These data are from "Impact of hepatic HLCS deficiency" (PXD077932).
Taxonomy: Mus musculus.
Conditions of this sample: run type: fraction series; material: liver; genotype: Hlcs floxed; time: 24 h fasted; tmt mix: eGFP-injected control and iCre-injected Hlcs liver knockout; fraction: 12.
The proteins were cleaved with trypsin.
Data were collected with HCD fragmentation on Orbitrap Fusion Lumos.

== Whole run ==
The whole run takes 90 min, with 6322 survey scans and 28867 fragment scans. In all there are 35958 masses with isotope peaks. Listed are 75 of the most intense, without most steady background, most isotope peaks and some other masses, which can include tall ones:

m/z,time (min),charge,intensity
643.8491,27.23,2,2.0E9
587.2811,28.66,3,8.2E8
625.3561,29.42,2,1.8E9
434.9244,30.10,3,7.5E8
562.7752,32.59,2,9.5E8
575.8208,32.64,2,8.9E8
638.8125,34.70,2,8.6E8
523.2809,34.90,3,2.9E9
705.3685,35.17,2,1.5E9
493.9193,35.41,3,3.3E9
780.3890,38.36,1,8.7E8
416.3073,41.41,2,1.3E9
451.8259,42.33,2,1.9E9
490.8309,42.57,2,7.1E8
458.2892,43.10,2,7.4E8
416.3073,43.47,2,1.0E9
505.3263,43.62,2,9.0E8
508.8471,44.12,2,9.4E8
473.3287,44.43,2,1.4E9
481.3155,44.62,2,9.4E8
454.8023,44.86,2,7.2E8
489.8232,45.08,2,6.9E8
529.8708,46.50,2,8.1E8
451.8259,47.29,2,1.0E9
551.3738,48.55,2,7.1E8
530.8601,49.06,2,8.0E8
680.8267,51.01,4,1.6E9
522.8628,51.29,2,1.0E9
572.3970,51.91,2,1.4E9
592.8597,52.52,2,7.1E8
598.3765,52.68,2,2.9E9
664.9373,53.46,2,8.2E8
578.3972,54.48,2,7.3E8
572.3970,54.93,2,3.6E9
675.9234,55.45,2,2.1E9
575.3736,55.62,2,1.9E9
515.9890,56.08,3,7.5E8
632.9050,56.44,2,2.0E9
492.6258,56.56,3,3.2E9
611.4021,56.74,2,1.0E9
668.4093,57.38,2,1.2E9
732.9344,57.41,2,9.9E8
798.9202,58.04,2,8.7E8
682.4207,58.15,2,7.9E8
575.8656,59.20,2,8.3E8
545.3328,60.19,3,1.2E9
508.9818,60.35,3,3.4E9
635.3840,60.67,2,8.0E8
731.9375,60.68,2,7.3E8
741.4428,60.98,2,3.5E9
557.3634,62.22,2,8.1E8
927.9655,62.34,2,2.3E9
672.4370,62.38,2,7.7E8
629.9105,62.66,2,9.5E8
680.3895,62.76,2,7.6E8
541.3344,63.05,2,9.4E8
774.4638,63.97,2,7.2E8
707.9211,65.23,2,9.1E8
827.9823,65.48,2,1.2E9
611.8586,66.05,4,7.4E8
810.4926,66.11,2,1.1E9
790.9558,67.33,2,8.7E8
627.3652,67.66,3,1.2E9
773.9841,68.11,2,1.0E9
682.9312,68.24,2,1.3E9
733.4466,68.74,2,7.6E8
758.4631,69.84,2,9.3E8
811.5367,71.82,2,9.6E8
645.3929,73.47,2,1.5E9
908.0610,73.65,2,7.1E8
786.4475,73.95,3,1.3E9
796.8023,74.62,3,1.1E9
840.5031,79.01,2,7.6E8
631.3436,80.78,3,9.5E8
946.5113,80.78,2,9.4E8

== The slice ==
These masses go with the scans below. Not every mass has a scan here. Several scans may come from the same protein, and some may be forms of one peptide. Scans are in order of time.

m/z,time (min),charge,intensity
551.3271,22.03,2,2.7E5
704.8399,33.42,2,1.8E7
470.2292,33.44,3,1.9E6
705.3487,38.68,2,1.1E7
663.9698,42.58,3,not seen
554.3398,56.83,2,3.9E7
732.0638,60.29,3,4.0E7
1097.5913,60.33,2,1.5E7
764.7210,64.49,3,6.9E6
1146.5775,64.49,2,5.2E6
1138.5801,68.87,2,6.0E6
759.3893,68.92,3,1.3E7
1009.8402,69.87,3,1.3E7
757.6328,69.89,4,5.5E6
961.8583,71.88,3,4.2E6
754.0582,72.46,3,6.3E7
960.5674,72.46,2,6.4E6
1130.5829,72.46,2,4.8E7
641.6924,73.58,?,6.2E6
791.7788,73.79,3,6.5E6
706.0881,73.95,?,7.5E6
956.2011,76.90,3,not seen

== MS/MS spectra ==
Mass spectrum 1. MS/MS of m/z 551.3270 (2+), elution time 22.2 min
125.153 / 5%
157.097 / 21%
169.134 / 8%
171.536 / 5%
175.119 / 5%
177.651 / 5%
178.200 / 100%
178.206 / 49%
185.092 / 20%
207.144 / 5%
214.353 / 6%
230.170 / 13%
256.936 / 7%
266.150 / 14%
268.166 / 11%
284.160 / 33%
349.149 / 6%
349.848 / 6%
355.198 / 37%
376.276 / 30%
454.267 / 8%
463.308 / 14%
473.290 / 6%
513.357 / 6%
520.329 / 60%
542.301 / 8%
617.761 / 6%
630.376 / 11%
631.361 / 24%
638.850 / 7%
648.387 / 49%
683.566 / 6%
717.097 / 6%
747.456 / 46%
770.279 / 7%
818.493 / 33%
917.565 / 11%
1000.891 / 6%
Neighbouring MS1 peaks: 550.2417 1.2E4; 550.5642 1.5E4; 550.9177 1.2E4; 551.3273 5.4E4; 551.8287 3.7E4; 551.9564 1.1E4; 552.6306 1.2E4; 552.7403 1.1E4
Interpretation: SPVAVQGSK[+229.1629] (99%)
Fragment annotation:
y1 376.276
y2 463.308
y3 520.329
y4 648.387
y5 747.456
y6 818.493
y7 917.565
b2 185.092
b3 284.160
b4 355.198
b5 454.267
y4-H2O 630.376
y4-NH3 631.361
b3-H2O 266.150
a2 157.097
internal-PVA 268.166
whole tag 230.170

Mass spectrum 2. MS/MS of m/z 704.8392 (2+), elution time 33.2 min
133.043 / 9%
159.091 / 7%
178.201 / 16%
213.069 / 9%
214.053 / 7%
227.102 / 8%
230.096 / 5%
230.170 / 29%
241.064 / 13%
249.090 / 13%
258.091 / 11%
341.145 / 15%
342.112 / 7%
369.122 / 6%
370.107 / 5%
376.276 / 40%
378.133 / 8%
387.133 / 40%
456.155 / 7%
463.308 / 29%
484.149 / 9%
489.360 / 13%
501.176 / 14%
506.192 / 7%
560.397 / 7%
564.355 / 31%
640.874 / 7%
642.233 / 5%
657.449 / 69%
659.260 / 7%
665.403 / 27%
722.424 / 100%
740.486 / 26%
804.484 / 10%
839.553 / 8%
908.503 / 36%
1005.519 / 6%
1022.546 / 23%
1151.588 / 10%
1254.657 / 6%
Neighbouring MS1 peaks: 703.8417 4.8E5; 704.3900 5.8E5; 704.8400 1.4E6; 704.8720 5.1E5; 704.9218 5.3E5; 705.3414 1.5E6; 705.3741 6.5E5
Interpretation: C[+57.0215]PENWGTTSK[+229.1629] (99%)
Fragment annotation:
y1 376.276
y2 463.308
y3 564.355
y4 665.403
y5 722.424
y6 908.503
y7 1022.546
y8 1151.588
b2 258.091
b3 387.133
b4 501.176
y7-NH3 1005.519
b3-H2O 369.122
b4-NH3 484.149
a1 133.043
a2 230.096
internal-PE 227.102
internal-PEN 341.145
immonium W 159.091
whole tag 230.170

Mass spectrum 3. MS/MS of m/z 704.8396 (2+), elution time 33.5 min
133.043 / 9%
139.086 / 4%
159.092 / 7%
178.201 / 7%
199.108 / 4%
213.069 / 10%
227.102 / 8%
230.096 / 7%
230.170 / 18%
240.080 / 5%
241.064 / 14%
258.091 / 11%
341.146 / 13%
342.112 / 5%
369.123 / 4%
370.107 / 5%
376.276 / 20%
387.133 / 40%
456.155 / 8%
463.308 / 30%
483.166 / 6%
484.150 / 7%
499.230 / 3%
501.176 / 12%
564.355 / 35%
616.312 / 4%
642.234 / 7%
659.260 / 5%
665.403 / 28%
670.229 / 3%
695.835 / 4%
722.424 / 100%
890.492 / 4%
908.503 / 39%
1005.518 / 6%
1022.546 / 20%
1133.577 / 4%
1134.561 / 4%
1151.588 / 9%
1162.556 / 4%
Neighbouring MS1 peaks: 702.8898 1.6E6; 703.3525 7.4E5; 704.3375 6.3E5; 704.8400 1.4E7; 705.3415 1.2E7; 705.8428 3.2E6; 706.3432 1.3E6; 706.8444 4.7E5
Same precursor as scan 2 and at about the same time. The peaks in common include scan 2's y1, y2, y3, y4, y5, y6, y7 and y8.
Interpretation: C[+57.0215]PENWGTTSK[+229.1629] (99%)
Fragment annotation:
y1 376.276
y2 463.308
y3 564.355
y4 665.403
y5 722.424
y6 908.503
y7 1022.546
y8 1151.588
b2 258.091
b3 387.133
b4 501.176
y6-H2O 890.492
y7-NH3 1005.518
y8-H2O 1133.577
y8-NH3 1134.561
y9-NH3(2+) 616.312
b2-H2O 240.080
b3-H2O 369.123
b4-H2O 483.166
b4-NH3 484.150
b5-NH3 670.229
a1 133.043
a2 230.096
parent-H2O(2+) 695.835
internal-PE-CO 199.108
internal-PE 227.102
internal-PEN 341.146
immonium W 159.092
whole tag 230.170

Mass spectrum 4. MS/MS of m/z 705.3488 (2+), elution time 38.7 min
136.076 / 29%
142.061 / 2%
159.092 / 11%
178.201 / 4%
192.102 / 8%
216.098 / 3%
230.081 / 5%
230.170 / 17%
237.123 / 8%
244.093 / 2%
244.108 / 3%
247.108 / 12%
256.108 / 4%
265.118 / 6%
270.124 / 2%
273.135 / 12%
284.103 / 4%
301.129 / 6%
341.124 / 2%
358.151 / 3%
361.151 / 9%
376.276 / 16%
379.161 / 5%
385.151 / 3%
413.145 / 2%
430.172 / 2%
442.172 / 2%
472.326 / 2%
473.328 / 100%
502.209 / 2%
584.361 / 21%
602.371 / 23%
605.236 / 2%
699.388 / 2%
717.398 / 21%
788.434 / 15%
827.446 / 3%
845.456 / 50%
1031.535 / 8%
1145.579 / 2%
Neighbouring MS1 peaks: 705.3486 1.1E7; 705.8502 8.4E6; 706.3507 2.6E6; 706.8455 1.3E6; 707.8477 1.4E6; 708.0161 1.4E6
Interpretation: YTNWGADEPK[+229.1629] (99%)
Fragment annotation:
y1 376.276
y2 473.328
y3 602.371
y4 717.398
y5 788.434
y6 845.456
y7 1031.535
y8 1145.579
b2 265.118
b3 379.161
y3-H2O 584.361
y4-H2O 699.388
y6-H2O 827.446
b2-H2O 247.108
b3-H2O 361.151
b5-NH3 605.236
a2 237.123
internal-TN 216.098
internal-GAD 244.093
internal-WG 244.108
internal-NW-CO 273.135
internal-NW 301.129
internal-NWG 358.151
internal-WGAD 430.172
immonium Y 136.076
immonium W 159.092
whole tag 230.170

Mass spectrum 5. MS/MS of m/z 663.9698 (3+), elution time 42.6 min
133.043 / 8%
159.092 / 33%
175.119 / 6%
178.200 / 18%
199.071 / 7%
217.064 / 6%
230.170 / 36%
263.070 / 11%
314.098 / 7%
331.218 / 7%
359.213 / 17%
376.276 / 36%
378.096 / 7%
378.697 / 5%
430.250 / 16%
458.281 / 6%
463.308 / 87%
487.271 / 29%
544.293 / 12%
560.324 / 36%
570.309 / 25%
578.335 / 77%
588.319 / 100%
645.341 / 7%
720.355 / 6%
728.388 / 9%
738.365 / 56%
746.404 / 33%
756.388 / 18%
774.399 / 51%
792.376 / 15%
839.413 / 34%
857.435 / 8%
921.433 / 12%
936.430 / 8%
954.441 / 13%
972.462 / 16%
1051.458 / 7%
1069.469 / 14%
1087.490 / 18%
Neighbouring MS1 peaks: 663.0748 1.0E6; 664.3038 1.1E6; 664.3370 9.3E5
Interpretation: [+229.1629]-EAGTWM[+15.9949]DDTC[+57.0215]DSK[+229.1629] (99%)
Fragment annotation:
y1 376.276
y2 463.308
y3 578.335
y4 738.365
y5 839.413
y6 954.441
y7 1069.469
b1 359.213
b2 430.250
b3 487.271
b4 588.319
b5 774.399
b6 921.433
y3-H2O 560.324
y4-H2O 720.355
y6-H2O 936.430
y7-H2O 1051.458
b4-H2O 570.309
b5-H2O 756.388
b6-CH4SO 857.435
b7-CH4SO 972.462
b8-CH4SO 1087.490
a1 331.218
a5 746.404
internal-M[+15.9949]D 263.070
internal-M[+15.9949]DD 378.096
immonium C(cam) 133.043
immonium W 159.092
whole tag 230.170

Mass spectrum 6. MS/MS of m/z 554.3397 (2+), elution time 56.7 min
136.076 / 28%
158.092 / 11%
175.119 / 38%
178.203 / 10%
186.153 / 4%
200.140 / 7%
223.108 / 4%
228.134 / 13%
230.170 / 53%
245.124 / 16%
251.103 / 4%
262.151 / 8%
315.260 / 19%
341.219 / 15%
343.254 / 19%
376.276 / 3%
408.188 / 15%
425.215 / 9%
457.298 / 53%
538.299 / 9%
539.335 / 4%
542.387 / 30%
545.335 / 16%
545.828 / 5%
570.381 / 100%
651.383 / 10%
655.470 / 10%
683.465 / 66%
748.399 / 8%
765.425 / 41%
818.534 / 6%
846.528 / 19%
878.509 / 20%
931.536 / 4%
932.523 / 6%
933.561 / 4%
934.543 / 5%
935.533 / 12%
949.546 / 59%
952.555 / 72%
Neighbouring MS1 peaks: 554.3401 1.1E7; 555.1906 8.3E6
Interpretation: [+229.1629]-INLIYSR (99%)
Fragment annotation:
y1 175.119
y2 262.151
y3 425.215
y4 538.299
y5 651.383
y6 765.425
b1 343.254
b2 457.298
b3 570.381
b4 683.465
b5 846.528
b6 933.561
y1-NH3 158.092
y2-NH3 245.124
y3-NH3 408.188
y6-NH3 748.399
a1 315.260
a3 542.387
a4 655.470
a5 818.534
parent-H2O(2+) 545.335
parent-NH3(2+) 545.828
internal-NL-CO 200.140
internal-YS-CO 223.108
internal-NL 228.134
internal-YS 251.103
internal-NLI 341.219
immonium Y 136.076
whole tag 230.170

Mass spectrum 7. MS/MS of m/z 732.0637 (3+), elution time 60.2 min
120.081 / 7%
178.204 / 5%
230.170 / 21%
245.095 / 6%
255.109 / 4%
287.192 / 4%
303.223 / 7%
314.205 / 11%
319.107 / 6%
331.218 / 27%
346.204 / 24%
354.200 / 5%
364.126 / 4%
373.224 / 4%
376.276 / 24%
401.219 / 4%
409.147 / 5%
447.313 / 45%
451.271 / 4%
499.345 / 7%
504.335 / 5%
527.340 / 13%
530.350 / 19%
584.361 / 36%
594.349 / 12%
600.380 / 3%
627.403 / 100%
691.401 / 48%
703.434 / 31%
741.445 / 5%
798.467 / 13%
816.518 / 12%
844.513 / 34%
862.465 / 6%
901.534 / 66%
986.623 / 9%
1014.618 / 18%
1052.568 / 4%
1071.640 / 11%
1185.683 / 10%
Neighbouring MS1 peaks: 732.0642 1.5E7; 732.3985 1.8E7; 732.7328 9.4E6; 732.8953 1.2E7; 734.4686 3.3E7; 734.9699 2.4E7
Interpretation: [+229.1629]-TPVGFIGLGNM[+15.9949]GNPM[+15.9949]AK[+229.1629] (99%)
Fragment annotation:
y1 376.276
y2 447.313
y3 594.349
y4 691.401
y4(2+) 346.204
y6 862.465
b1 331.218
b3 527.340
b4 584.361
b6 844.513
b7 901.534
b8 1014.618
b9 1071.640
b10 1185.683
y3-CH4SO 530.350
y4-CH4SO 627.403
y4-CH4SO(2+) 314.205
y5-CH4SO 741.445
y6-CH4SO 798.467
a1 303.223
a3 499.345
a6 816.518
a8 986.623
internal-PM[+15.9949] 245.095
internal-GNM[+15.9949] 319.107
internal-PVGF 401.219
immonium F 120.081
whole tag 230.170

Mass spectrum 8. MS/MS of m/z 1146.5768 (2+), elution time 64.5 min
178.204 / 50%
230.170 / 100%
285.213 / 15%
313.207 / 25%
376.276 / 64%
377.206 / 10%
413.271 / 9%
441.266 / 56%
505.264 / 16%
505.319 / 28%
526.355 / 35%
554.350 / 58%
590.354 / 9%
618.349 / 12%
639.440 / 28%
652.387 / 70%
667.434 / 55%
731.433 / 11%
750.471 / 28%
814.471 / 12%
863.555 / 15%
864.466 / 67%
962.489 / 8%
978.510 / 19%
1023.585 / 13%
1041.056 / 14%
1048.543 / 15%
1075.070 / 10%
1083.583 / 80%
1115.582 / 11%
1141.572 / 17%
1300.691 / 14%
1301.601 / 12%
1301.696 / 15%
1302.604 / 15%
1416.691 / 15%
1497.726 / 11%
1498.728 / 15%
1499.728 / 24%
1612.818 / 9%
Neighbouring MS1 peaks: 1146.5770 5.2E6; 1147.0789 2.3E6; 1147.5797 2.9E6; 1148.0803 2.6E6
Interpretation: [+229.1629]-M[+15.9949]QLIM[+15.9949]LC[+57.0215]YNPDFEK[+229.1629] (99%)
Fragment annotation:
y1 376.276
y2 505.319
y3 652.387
y5 864.466
y6 978.510
y7 1141.572
y8 1301.601
b1 377.206
b2 505.264
b3 618.349
b4 731.433
y10-CH4SO 1497.726
b2-CH4SO 441.266
b3-CH4SO 554.350
b4-CH4SO 667.434
b5-CH4SO 814.471
a3 590.354
whole tag 230.170
y8 isotope 1302.604
y10-CH4SO isotope 1498.728
y10-CH4SO 2nd isotope 1499.728

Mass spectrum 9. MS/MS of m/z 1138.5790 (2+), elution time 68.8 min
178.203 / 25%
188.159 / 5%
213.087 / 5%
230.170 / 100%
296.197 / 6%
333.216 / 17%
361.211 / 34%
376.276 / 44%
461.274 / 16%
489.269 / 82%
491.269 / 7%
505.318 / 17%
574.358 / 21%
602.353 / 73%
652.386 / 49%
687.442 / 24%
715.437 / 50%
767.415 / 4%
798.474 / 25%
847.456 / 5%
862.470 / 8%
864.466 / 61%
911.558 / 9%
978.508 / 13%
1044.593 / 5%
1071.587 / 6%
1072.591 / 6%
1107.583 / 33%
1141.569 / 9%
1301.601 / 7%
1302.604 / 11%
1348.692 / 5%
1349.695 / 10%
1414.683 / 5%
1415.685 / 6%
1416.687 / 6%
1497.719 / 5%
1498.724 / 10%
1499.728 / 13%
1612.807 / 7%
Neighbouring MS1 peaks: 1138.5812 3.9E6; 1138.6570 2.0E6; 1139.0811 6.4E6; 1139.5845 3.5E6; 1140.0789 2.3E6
Against scan 8, this peptide measures about 16.00 Da lighter. Shared peaks include that scan's y1, y2, y3, y5, y6, y7 and y8. Shifted by that mass: scan 8's b1 to 361.211, b2 to 489.269, b3 to 602.353, b4 to 715.437.
Interpretation: [+229.1629]-MQLIM[+15.9949]LC[+57.0215]YNPDFEK[+229.1629] (99%)
Fragment annotation:
y1 376.276
y2 505.318
y3 652.386
y4 767.415
y5 864.466
y6 978.508
y7 1141.569
y8 1301.601
y9 1414.683
b1 361.211
b2 489.269
b3 602.353
b4 715.437
b5 862.470
y10-CH4SO 1497.719
b5-CH4SO 798.474
b6-CH4SO 911.558
b7-CH4SO 1071.587
b9-CH4SO 1348.692
a1 333.216
a2 461.274
a3 574.358
a4 687.442
internal-PD 213.087
whole tag 230.170
b7-CH4SO isotope 1072.591
y8 isotope 1302.604
y9 isotope 1415.685
y9 2nd isotope 1416.687

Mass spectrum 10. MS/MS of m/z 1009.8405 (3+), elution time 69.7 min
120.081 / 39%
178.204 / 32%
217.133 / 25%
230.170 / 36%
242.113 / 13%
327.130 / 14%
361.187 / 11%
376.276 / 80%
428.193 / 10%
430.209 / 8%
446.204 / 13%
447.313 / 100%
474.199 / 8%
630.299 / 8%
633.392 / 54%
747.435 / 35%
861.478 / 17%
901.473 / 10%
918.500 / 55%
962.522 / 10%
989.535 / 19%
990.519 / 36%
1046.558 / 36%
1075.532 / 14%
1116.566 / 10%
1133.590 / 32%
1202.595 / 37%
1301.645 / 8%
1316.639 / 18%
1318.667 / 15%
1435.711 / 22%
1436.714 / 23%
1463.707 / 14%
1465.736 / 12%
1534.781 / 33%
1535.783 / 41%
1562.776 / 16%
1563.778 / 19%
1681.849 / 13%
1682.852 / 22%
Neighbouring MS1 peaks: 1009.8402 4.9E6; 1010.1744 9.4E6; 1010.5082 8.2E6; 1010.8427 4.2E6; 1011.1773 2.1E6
Interpretation: SGPFGQIFRPDNFVFGQSGAGNNWAK[+229.1629] (99%)
Fragment annotation:
y1 376.276
y2 447.313
y3 633.392
y4 747.435
y5 861.478
y6 918.500
y7 989.535
y8 1046.558
y9 1133.590
y11 1318.667
y12 1465.736
b3 242.113
b5 446.204
b9 990.519
b11 1202.595
b12 1316.639
b13 1463.707
b14 1562.776
y6-NH3 901.473
y9-NH3 1116.566
y11-NH3 1301.645
b5-H2O 428.193
a9 962.522
a13 1435.711
a14 1534.781
internal-PDN 327.130
internal-NFV 361.187
internal-PFGQ 430.209
internal-PDNF 474.199
immonium F 120.081
whole tag 230.170
a13 isotope 1436.714
a14 isotope 1535.783
b14 isotope 1563.778

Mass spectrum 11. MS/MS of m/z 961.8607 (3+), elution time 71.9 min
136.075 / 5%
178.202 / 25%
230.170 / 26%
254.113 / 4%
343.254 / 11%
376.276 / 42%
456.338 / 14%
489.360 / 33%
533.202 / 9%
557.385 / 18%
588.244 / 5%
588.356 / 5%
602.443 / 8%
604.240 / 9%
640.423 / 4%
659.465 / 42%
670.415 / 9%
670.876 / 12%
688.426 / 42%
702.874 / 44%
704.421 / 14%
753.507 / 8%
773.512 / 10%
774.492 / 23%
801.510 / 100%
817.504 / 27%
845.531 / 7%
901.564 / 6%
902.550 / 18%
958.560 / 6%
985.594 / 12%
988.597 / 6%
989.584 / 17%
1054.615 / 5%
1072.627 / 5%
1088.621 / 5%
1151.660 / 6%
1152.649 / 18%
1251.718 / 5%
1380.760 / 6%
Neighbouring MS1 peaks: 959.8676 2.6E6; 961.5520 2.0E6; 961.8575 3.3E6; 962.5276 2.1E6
Interpretation: [+229.1629]-IITMLPSSM[+15.9949]NAVEVYSGAN[+0.9840]GILK[+229.1629] (99%)
Fragment annotation:
y1 376.276
y2 489.360
y3 602.443
y4 659.465
y5 774.492
y6 845.531
y7 902.550
y8 989.584
y9 1152.649
y10 1251.718
y11 1380.760
b1 343.254
b2 456.338
b3 557.385
b4 688.426
b5 801.510
b7 985.594
b8 1072.627
b4-H2O 670.415
b8-H2O 1054.615
a5 773.512
internal-PSSM[+15.9949]N 533.202
internal-PSSM[+15.9949]NA 604.240
immonium Y 136.075
whole tag 230.170

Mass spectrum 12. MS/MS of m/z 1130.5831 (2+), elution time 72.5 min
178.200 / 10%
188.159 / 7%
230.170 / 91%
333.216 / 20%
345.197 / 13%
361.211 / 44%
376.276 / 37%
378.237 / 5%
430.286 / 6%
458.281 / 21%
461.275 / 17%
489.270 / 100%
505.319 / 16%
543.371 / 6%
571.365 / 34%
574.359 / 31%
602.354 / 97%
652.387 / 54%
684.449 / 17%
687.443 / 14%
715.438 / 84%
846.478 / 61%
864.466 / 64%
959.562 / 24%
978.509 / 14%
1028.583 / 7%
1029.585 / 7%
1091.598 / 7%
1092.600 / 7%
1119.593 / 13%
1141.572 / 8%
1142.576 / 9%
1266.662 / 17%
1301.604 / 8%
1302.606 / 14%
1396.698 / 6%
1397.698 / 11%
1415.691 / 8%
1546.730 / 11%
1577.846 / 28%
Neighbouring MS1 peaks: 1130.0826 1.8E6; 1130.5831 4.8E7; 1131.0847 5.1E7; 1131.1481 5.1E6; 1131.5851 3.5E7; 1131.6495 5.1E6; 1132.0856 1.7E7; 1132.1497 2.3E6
Relative to scan 9, this peptide measures about 15.99 Da lighter. Shared peaks include scan 9's b4, y1, y2, y3, y5, y6, y7 and y8. Moved by the same mass: scan 9's b5 to 846.478.
Interpretation: [+229.1629]-MQLIMLC[+57.0215]YNPDFEK[+229.1629] (99%)
Fragment annotation:
y1 376.276
y2 505.319
y3 652.387
y5 864.466
y6 978.509
y7 1141.572
y8 1301.604
b1 361.211
b2 489.270
b3 602.354
b4 715.438
b5 846.478
b6 959.562
b7 1119.593
b9 1396.698
a1 333.216
a2 461.275
a3 574.359
a4 687.443
a7 1091.598
whole tag 230.170
a7 isotope 1092.600
y7 isotope 1142.576
Likely also present: [+229.1629]-DLLLPITPPATNPLLQC[+57.0215]R (2+, m/z 1131.15): b2 458.281, b3 571.365, b4 684.449, y11 1266.662, y14 1577.846

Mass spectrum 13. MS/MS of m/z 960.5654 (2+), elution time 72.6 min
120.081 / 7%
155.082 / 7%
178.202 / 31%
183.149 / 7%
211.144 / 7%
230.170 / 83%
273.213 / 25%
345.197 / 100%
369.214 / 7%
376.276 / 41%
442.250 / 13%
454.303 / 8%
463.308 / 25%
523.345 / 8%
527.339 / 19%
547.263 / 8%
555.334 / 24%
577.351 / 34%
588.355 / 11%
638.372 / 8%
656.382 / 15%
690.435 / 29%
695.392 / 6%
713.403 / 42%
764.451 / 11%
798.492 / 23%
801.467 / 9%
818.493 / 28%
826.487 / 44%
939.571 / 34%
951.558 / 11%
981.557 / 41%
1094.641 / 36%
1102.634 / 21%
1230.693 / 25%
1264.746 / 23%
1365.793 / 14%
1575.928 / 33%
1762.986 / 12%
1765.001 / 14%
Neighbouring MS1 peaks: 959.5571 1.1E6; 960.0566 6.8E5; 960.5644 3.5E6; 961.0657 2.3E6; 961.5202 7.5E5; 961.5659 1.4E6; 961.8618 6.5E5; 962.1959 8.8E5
Interpretation: [+229.1629]-DPLTGILYQINSK[+229.1629] (99%)
Fragment annotation:
y1 376.276
y2 463.308
y3 577.351
y4 690.435
y5 818.493
y6 981.557
y7 1094.641
y9 1264.746
y10 1365.793
y12 1575.928
b1 345.197
b2 442.250
b3 555.334
b4 656.382
b5 713.403
b6 826.487
b7 939.571
b8 1102.634
b9 1230.693
y5-NH3 801.467
b4-H2O 638.372
b5-H2O 695.392
a3 527.339
a6 798.492
parent-H2O(2+) 951.558
internal-PL-CO 183.149
internal-PL 211.144
internal-PLTG 369.214
whole tag 230.170

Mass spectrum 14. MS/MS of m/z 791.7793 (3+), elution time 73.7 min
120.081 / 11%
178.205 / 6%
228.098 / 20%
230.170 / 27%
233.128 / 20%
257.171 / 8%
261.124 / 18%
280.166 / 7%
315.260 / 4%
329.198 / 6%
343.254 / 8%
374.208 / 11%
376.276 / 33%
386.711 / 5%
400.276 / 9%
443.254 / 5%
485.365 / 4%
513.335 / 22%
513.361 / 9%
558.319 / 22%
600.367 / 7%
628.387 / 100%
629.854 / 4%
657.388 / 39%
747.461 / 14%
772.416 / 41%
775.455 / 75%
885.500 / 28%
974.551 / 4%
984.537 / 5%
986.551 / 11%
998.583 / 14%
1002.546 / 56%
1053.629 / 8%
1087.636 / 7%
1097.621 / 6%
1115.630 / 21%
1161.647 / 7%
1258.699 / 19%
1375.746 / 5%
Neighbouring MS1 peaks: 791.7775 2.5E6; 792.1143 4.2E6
Interpretation: [+229.1629]-LGLDFP[+15.9949]NLPYLIDGSHK[+229.1629] (75%)
Fragment annotation:
y1 376.276
y2 513.335
y2(2+) 257.171
y3 600.367
y4 657.388
y4(2+) 329.198
y5 772.416
y5(2+) 386.711
y6 885.500
y6(2+) 443.254
y7 998.583
y8 1161.647
y9 1258.699
y9(2+) 629.854
b1 343.254
b2 400.276
b3 513.361
b4 628.387
b5 775.455
b7 1002.546
b8 1115.630
b10 1375.746
b7-H2O 984.537
b8-H2O 1097.621
a1 315.260
a3 485.365
a5 747.461
a7 974.551
a8 1087.636
internal-P[+15.9949]N 228.098
internal-FP[+15.9949]-CO 233.128
internal-FP[+15.9949] 261.124
internal-LPY 374.208
immonium F 120.081
whole tag 230.170

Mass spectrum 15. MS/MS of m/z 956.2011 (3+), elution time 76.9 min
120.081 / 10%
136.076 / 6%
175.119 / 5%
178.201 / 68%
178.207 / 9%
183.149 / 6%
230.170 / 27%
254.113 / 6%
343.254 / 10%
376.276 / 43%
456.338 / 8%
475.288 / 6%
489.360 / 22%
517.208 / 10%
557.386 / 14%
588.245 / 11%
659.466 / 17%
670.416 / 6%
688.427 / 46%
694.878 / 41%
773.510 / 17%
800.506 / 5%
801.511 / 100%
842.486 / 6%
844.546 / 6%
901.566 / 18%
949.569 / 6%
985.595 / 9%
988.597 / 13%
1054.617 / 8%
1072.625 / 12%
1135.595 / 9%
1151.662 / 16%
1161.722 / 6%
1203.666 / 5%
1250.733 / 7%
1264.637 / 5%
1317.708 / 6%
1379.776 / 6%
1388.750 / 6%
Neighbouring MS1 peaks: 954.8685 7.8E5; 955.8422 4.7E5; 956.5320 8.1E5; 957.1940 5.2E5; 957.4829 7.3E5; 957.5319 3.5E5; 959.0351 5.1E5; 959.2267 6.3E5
Relative to scan 11, the neutral mass is about 16.98 Da lighter. Recurring here: that scan's b3, b4, b5, b7, b8, y1, y2 and y4.
Interpretation: [+229.1629]-IITMLPSSMNAVEVYSGANGILK[+229.1629] (99%)
Fragment annotation:
y1 376.276
y2 489.360
y4 659.466
y5 773.510
y6 844.546
y7 901.566
y8 988.597
y9 1151.662
y10 1250.733
y11 1379.776
b1 343.254
b2 456.338
b3 557.386
b4 688.427
b5 801.511
b7 985.595
b8 1072.625
b9 1203.666
b10 1317.708
b11 1388.750
b4-H2O 670.416
b8-H2O 1054.617
internal-PSSMN 517.208
internal-PSSMNA 588.245
immonium Y 136.076
whole tag 230.170

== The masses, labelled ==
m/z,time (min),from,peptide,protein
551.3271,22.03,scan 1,SPVAVQGSK[+229.1629],Ech1
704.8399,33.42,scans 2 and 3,C[+57.0215]PENWGTTSK[+229.1629],Mrc1
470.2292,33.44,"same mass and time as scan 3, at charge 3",C[+57.0215]PENWGTTSK[+229.1629],Mrc1
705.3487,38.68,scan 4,YTNWGADEPK[+229.1629],Mrc1
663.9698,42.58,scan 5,[+229.1629]-EAGTWM[+15.9949]DDTC[+57.0215]DSK[+229.1629],Mrc1
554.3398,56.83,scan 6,[+229.1629]-INLIYSR,Ech1
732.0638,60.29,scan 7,[+229.1629]-TPVGFIGLGNM[+15.9949]GNPM[+15.9949]AK[+229.1629],Hibadh
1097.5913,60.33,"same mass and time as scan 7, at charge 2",[+229.1629]-TPVGFIGLGNM[+15.9949]GNPM[+15.9949]AK[+229.1629],Hibadh
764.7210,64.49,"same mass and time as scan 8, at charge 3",[+229.1629]-M[+15.9949]QLIM[+15.9949]LC[+57.0215]YNPDFEK[+229.1629],Gstm1
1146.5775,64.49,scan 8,[+229.1629]-M[+15.9949]QLIM[+15.9949]LC[+57.0215]YNPDFEK[+229.1629],Gstm1
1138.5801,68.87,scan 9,[+229.1629]-MQLIM[+15.9949]LC[+57.0215]YNPDFEK[+229.1629],Gstm1
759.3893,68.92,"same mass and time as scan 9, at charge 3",[+229.1629]-MQLIM[+15.9949]LC[+57.0215]YNPDFEK[+229.1629],Gstm1
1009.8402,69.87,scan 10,SGPFGQIFRPDNFVFGQSGAGNNWAK[+229.1629],Tubb4b (or a close relative)
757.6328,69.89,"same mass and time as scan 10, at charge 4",SGPFGQIFRPDNFVFGQSGAGNNWAK[+229.1629],Tubb4b (or a close relative)
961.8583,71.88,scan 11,[+229.1629]-IITMLPSSM[+15.9949]NAVEVYSGAN[+0.9840]GILK[+229.1629],Hibadh
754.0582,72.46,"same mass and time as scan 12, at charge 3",[+229.1629]-MQLIMLC[+57.0215]YNPDFEK[+229.1629],Gstm1
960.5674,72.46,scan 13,[+229.1629]-DPLTGILYQINSK[+229.1629],Mrc1
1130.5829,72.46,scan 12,[+229.1629]-MQLIMLC[+57.0215]YNPDFEK[+229.1629],Gstm1
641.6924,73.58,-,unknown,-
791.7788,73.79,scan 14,[+229.1629]-LGLDFP[+15.9949]NLPYLIDGSHK[+229.1629] (uncertain),"Gstm1 (or a close relative), if the peptide is right"
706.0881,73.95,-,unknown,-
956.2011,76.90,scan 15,[+229.1629]-IITMLPSSMNAVEVYSGANGILK[+229.1629],Hibadh

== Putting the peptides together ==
- Scans 1 and 6: 2 peptides of Delta(3,5)-Delta(2,4)-dienoyl-CoA isomerase, mitochondrial (Ech1, O35459). These scans cover residues 267-282 of its 327 residues.
- Scans 2, 3, 4, 5 and 13: 4 peptides of Macrophage mannose receptor 1 (Mrc1, Q61830). These scans cover residues 223-235, 646-655, 1061-1073 and 1175-1184 of its 1456 residues.
- Scans 7, 11 and 15: 2 peptides of 3-hydroxyisobutyrate dehydrogenase, mitochondrial (Hibadh, Q99L13). These scans cover residues 39-55 and 98-120 of its 335 residues.